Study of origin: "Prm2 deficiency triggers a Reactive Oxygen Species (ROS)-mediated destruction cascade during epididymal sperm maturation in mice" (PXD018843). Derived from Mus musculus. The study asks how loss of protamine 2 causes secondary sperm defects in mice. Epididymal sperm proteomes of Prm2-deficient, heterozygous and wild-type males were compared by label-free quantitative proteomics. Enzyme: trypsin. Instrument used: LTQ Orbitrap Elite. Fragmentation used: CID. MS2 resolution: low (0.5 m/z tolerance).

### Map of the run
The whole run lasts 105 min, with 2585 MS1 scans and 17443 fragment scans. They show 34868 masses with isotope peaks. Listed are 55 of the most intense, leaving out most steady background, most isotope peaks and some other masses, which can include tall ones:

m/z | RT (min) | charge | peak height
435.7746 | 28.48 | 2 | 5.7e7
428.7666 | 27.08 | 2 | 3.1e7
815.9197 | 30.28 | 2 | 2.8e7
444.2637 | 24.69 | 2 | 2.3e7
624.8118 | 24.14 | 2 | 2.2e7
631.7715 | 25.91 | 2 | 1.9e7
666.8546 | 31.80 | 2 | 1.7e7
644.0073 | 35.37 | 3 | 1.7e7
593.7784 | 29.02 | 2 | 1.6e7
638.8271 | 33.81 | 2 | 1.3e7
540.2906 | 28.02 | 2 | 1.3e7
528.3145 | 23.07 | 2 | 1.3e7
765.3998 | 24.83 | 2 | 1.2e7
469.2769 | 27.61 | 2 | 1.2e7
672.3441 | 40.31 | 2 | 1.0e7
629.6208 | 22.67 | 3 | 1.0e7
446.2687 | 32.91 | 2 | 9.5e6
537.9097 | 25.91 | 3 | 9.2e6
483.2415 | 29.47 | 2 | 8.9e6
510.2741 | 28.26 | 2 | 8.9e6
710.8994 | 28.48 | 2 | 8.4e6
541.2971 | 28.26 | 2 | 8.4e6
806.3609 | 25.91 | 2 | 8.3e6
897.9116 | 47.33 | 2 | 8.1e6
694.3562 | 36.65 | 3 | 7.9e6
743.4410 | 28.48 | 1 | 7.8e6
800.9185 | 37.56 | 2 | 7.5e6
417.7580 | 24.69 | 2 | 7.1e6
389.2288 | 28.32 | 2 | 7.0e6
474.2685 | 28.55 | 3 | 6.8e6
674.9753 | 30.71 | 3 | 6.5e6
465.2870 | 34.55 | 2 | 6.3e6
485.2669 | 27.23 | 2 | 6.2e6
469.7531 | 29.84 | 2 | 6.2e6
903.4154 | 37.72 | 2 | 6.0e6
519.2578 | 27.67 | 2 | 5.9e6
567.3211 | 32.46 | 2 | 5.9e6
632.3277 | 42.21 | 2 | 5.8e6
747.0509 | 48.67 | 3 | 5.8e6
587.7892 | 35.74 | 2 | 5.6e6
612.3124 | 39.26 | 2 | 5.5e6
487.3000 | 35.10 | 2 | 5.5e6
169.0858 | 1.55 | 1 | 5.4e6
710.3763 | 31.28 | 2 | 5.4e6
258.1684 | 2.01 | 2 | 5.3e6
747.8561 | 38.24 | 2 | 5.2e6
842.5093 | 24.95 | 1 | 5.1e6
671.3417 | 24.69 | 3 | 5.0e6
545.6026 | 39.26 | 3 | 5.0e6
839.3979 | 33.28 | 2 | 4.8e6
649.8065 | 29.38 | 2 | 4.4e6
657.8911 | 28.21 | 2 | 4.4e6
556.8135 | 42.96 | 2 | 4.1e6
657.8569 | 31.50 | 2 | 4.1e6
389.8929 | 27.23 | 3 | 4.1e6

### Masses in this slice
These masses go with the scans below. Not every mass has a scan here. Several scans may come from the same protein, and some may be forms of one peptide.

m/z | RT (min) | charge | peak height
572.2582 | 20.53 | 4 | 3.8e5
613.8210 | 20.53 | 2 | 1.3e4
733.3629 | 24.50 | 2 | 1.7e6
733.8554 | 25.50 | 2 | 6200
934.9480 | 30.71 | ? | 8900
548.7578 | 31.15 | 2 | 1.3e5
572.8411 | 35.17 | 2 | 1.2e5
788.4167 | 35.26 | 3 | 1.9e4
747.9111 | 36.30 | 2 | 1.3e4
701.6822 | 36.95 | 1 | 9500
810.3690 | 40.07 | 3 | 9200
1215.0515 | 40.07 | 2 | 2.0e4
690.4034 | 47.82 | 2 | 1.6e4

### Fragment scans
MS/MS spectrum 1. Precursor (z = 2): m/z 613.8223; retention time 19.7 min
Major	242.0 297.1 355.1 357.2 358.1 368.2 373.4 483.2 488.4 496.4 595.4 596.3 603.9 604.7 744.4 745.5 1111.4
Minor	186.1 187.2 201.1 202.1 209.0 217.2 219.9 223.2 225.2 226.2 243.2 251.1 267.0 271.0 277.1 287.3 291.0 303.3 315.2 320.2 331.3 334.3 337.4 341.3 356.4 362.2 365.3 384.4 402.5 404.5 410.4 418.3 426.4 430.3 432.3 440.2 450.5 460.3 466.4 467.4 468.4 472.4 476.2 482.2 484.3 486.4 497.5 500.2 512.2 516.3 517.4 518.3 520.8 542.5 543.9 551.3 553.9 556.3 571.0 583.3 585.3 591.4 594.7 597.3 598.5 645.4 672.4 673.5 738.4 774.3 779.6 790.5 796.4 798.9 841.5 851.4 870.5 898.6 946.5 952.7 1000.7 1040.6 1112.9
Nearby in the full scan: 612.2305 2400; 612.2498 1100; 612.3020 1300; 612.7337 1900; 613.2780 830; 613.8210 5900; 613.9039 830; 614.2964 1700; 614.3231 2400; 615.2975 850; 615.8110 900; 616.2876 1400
Best match: KVN[+0.9840]SGSAVPQAAP
ID confidence: 90%
Interpreted peaks: 315.2 -> a3, 368.2 -> y4-H2O, 430.3 -> b4, 483.2 -> y5, 484.3 -> y5 iso1, 556.3 -> b6-H2O or b12²⁺, 604.7 -> prec-H2O²⁺, 645.4 -> b7, 744.4 -> b8, 745.5 -> b8 iso1, 841.5 -> b9, 1040.6 -> b11, 1111.4 -> b12

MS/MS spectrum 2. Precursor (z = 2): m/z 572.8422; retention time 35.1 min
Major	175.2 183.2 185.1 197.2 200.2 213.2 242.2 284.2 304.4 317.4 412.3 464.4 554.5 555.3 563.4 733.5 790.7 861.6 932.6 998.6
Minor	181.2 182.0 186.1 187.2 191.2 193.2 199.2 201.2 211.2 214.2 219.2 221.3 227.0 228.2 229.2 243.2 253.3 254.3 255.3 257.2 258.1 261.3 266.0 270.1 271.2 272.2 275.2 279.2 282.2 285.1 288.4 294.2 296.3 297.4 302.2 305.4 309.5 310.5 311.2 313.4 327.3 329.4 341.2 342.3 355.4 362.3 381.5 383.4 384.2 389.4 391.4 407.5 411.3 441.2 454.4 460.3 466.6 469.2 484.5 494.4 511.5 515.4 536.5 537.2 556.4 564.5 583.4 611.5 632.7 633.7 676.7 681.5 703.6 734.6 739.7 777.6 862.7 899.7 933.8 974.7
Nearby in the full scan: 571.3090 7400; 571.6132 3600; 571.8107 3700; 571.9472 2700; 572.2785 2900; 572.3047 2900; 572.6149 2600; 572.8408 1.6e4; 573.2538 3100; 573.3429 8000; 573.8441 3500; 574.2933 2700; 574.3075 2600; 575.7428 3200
Best match: VIAQGIVM[+15.9949]AVK
ID confidence: 99%
Interpreted peaks: 185.1 -> a2, 213.2 -> b2, 229.2 -> y2-NH3, 284.2 -> b3, 317.4 -> y3, 412.3 -> b4, 464.4 -> y4, 469.2 -> b5, 563.4 -> y5, 564.5 -> y5 iso1, 681.5 -> b7, 733.5 -> y7, 734.6 -> y7 iso1, 861.6 -> y8, 862.7 -> y8 iso1, 932.6 -> y9, 998.6 -> b10

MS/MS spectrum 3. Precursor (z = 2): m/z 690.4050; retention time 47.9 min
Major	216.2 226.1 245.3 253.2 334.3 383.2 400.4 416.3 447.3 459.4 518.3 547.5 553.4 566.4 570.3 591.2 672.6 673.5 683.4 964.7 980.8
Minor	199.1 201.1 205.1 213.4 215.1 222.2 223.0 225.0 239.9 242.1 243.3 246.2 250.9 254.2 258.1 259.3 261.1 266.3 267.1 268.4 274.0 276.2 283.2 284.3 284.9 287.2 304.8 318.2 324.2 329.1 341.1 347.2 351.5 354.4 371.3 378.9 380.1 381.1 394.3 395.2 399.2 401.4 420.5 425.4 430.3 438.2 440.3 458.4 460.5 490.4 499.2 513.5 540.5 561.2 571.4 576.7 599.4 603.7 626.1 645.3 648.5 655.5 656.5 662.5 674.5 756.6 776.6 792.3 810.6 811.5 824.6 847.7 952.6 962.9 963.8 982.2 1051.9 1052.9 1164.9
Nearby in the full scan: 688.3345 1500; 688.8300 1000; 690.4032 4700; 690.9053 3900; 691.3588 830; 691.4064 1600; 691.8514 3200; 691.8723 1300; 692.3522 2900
Best match: SQISPALLGLPQR
ID confidence: 99%
Interpreted peaks: 199.1 -> b2-NH3, 216.2 -> b2, 399.2 -> b4-NH3, 400.4 -> y3, 401.4 -> y3 iso1, 416.3 -> b4, 553.4 -> y5-NH3, 566.4 -> b6-H2O, 570.3 -> y5, 571.4 -> y5 iso1, 683.4 -> y6, 810.6 -> b8, 964.7 -> y9, 980.8 -> b10

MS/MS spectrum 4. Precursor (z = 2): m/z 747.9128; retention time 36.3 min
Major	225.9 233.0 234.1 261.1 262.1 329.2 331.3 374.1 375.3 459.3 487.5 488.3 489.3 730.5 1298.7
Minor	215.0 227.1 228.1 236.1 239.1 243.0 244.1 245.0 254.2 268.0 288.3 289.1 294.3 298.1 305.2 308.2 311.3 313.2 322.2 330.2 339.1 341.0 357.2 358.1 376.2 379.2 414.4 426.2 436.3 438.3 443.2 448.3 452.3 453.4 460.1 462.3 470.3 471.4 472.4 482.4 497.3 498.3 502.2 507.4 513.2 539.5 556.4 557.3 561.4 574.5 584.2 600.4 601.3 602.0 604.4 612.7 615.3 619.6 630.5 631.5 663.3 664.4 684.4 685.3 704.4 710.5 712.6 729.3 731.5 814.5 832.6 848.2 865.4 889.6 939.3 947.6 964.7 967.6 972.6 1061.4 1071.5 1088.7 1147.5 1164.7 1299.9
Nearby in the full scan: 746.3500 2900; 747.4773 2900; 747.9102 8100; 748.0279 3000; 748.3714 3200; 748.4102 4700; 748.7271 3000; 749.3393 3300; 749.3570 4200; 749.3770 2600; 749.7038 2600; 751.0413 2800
Best match: VPPLQQSDVSLPSK
ID confidence: 90%
Interpreted peaks: 294.3 -> b3, 313.2 -> y3-H2O, 331.3 -> y3, 379.2 -> a4, 426.2 -> y4-H2O, 507.4 -> a5, 513.2 -> y5-H2O, 663.3 -> b6, 865.4 -> b8, 1071.5 -> y10-NH3, 1147.5 -> b11-NH3, 1164.7 -> b11, 1298.7 -> y12

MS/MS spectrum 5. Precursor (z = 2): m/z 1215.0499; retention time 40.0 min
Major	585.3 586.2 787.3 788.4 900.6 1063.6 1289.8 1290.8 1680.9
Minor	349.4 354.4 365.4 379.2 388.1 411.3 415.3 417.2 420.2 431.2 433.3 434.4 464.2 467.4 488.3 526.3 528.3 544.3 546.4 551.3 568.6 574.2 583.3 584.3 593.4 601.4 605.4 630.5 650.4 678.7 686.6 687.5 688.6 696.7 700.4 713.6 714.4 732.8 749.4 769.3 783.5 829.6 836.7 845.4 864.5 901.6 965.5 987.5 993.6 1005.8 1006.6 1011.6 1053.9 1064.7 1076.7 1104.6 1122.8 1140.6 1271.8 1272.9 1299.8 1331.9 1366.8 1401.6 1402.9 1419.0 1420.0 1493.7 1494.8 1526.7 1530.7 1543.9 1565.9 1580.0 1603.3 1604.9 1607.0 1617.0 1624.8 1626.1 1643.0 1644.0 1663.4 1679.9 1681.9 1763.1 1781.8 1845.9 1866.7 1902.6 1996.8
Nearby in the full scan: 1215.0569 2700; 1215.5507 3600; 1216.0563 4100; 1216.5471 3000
Best match: LQYGTSVDM[+15.9949]EPEYISDGPQQR
ID confidence: 99%
Interpreted peaks: 431.2 -> y3, 528.3 -> y4, 546.4 -> b5-NH3, 585.3 -> y5, 586.2 -> y5 iso1, 650.4 -> b6, 700.4 -> y6, 749.4 -> b7, 783.5 -> y13²⁺, 787.3 -> y7, 788.4 -> y7 iso1, 864.5 -> b8, 900.6 -> y8, 901.6 -> y8 iso1, 993.6 -> b9-H2O, 1011.6 -> b9, 1063.6 -> y9, 1064.7 -> y9 iso1, 1140.6 -> b10, 1271.8 -> y11-H2O, 1272.9 -> y11-H2O iso1, 1289.8 -> y11, 1290.8 -> y11 iso1, 1366.8 -> b12, 1419.0 -> y12, 1420.0 -> y12 iso1, 1565.9 -> y13, 1624.8 -> b14-H2O, 1643.0 -> b14, 1644.0 -> b14 iso1, 1680.9 -> y14, 1681.9 -> y14 iso1

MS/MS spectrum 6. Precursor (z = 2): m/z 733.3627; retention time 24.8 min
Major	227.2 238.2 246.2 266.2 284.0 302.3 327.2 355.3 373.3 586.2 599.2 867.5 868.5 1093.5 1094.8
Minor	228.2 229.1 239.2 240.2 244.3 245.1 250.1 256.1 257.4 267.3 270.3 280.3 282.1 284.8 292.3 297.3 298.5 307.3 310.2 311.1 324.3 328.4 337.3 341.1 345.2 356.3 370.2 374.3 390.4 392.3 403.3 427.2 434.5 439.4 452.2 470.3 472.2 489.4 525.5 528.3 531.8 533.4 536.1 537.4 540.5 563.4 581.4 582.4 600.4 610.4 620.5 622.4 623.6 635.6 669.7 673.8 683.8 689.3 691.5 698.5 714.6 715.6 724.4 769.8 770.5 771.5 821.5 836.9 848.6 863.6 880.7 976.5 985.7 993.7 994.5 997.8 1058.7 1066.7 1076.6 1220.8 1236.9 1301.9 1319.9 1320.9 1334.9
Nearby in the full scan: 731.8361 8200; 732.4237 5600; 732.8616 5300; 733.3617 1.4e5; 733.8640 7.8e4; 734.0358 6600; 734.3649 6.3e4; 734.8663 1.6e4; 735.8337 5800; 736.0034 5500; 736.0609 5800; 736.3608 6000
Best match: ETAAPEPPSNPEVK
ID confidence: 99%
Interpreted peaks: 246.2 -> y2, 284.0 -> b3-H2O, 302.3 -> b3, 345.2 -> a4, 355.3 -> b4-H2O, 356.3 -> b4-H2O iso1, 373.3 -> b4, 374.3 -> b4 iso1, 434.5 -> y8²⁺, 472.2 -> y4, 581.4 -> b6-H2O, 582.4 -> b6-H2O iso1, 586.2 -> y5, 599.2 -> b6, 770.5 -> y7, 771.5 -> y7 iso1, 867.5 -> y8, 868.5 -> y8 iso1, 880.7 -> b9, 994.5 -> b10, 1076.6 -> y10-NH3, 1093.5 -> y10, 1220.8 -> b12

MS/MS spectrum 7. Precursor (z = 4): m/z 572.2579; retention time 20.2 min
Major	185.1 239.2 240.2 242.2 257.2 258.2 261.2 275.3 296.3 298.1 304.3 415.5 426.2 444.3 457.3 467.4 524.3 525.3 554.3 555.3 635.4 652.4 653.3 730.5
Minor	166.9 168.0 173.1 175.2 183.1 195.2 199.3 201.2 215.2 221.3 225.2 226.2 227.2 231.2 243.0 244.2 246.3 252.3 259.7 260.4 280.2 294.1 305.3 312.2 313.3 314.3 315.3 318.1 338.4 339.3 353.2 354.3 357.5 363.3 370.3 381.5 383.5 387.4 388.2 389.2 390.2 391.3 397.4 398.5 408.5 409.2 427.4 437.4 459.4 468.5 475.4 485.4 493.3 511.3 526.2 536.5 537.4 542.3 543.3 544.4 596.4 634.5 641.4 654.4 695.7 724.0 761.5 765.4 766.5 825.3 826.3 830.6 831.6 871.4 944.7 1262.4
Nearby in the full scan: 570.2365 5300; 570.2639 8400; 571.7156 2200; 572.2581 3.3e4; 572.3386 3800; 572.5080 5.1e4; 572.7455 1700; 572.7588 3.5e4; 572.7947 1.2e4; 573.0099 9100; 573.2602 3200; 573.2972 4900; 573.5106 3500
Best match: no reliable match

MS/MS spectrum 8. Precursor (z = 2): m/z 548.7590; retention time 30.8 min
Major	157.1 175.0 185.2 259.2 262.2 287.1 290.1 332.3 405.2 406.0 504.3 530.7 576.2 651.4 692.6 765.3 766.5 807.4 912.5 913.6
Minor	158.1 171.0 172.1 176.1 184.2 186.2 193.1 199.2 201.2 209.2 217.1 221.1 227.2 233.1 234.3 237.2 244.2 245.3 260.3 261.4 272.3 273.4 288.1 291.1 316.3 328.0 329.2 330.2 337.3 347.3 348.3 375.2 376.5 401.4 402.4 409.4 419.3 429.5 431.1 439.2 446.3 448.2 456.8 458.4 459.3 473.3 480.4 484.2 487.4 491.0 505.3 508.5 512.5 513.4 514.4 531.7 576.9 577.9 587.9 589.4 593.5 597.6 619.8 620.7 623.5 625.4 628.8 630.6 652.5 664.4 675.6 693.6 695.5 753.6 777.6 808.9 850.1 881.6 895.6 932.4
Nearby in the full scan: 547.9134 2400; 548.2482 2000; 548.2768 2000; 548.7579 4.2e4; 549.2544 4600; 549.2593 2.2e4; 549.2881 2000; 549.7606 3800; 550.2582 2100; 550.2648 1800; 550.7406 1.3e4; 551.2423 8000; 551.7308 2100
Best match: ALFNM[+15.9949]VDDR
ID confidence: 99%
Interpreted peaks: 157.1 -> a2 or y1-H2O, 175.0 -> y1, 185.2 -> b2, 290.1 -> y2, 332.3 -> b3, 405.2 -> y3, 406.0 -> y3 iso1, 446.3 -> b4, 504.3 -> y4, 505.3 -> y4 iso1, 576.2 -> b5-NH3, 651.4 -> y5, 652.5 -> y5 iso1, 765.3 -> y6, 807.4 -> b7, 912.5 -> y7, 913.6 -> y7 iso1

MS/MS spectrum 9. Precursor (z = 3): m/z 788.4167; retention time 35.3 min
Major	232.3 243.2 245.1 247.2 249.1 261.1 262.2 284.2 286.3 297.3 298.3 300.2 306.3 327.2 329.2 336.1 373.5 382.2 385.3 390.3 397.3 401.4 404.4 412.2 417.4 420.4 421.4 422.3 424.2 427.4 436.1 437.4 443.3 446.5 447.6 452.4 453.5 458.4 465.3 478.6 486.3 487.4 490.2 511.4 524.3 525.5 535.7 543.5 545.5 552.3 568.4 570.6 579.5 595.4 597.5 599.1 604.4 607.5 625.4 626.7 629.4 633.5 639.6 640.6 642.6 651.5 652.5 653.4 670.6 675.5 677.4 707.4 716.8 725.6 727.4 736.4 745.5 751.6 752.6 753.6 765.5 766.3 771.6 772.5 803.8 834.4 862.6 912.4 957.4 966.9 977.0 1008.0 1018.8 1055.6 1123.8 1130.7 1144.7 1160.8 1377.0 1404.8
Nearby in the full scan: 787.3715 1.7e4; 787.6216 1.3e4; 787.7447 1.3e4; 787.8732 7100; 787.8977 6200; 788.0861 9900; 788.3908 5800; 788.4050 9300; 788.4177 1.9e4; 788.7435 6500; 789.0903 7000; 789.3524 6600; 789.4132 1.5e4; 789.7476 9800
Best match: not identified

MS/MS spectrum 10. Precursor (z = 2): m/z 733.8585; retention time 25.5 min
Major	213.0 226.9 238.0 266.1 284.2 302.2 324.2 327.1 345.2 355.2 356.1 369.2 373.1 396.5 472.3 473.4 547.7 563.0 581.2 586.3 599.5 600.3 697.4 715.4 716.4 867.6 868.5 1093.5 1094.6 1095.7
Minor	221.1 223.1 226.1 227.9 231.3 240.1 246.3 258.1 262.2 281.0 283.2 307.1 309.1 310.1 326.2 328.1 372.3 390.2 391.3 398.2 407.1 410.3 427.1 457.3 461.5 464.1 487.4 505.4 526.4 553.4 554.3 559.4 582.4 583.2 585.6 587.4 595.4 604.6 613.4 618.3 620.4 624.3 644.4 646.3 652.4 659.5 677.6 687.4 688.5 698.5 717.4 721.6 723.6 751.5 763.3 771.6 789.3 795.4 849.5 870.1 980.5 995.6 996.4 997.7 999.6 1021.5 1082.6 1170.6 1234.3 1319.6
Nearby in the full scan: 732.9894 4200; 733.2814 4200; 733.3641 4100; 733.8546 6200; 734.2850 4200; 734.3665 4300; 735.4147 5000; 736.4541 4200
Relative to scan 6, the neutral mass is about 0.99 Da heavier. Recurring here: that scan's b3, b4, b6, y2 and y4.
Best match: ETAAPEPPSN[+0.9840]PEVK
ID confidence: 60%
Runners-up: ETAAPEPPSNPEVK via the M+1 peak - 30%
A deamidated peptide is hard to tell from a heavier isotope of the unmodified one.
Interpreted peaks under the best match: 213.0 -> b2-H2O, 246.3 -> y2, 284.2 -> b3-H2O, 302.2 -> b3, 345.2 -> a4, 355.2 -> b4-H2O, 356.1 -> b4-H2O iso1, 373.1 -> b4, 472.3 -> y4, 473.4 -> y4 iso1, 599.5 -> b6, 771.6 -> y7, 980.5 -> y9-NH3, 995.6 -> b10, 997.7 -> y9, 1094.6 -> y10, 1095.7 -> y10 iso1, 1319.6 -> y13-H2O

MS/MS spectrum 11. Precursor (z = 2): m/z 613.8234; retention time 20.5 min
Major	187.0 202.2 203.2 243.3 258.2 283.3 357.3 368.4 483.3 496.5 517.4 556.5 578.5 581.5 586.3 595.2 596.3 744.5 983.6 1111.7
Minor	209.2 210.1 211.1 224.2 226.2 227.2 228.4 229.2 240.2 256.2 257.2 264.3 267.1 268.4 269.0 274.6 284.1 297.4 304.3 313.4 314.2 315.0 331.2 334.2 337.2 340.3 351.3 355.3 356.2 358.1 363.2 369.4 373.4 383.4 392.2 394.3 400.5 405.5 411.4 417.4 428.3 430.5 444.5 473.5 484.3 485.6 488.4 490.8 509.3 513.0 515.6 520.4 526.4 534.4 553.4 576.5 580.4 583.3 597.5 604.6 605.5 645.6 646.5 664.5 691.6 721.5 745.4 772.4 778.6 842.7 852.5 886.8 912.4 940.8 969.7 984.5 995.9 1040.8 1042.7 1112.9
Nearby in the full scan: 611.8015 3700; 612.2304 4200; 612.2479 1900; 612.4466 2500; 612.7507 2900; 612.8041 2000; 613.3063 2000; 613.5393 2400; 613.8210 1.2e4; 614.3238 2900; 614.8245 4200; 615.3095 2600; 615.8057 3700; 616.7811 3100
The same precursor as scan 1. Recurring here: that scan's b7, b8, b12 and y5.
Best match: KVN[+0.9840]SGSAVPQAAP
ID confidence: 85%
Runners-up: anything else - 15%
Interpreted peaks: 187.0 -> y2, 240.2 -> y3-H2O, 258.2 -> y3, 368.4 -> y4-H2O, 369.4 -> y4-H2O iso1, 483.3 -> y5, 484.3 -> y5 iso1, 556.5 -> b6-H2O or b12²⁺, 645.6 -> b7, 646.5 -> b7 iso1, 744.5 -> b8, 745.4 -> b8 iso1, 969.7 -> b10, 1111.7 -> b12, 1112.9 -> b12 iso1

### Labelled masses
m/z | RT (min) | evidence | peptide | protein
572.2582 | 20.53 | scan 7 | not assigned | -
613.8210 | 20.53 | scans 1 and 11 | KVN[+0.9840]SGSAVPQAAP | Tex29
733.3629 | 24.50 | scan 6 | ETAAPEPPSNPEVK | Tex29
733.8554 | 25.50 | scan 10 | ETAAPEPPSN[+0.9840]PEVK (uncertain) | Tex29
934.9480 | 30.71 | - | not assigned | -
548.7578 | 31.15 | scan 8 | ALFNM[+15.9949]VDDR | Nt5c1b
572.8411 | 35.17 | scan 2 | VIAQGIVM[+15.9949]AVK | Sucla2
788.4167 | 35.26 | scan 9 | not assigned | -
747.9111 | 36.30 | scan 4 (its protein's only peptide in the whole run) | VPPLQQSDVSLPSK | Ccdc27 (rests on one peptide)
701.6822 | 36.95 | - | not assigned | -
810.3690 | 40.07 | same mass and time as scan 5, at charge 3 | LQYGTSVDM[+15.9949]EPEYISDGPQQR | Nt5c1b
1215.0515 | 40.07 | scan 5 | LQYGTSVDM[+15.9949]EPEYISDGPQQR | Nt5c1b
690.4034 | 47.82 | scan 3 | SQISPALLGLPQR | Spata31f1b

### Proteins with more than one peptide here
- Scans 1, 6, 10 and 11: 2 peptides of Testis-expressed protein 29 (Tex29, Q9DA77). These scans cover residues 160-186 of its 186 residues.
- Scans 5 and 8: 2 peptides of Cytosolic 5'-nucleotidase 1B (Nt5c1b, Q91YE9). These scans cover residues 209-229 and 277-285 of its 573 residues.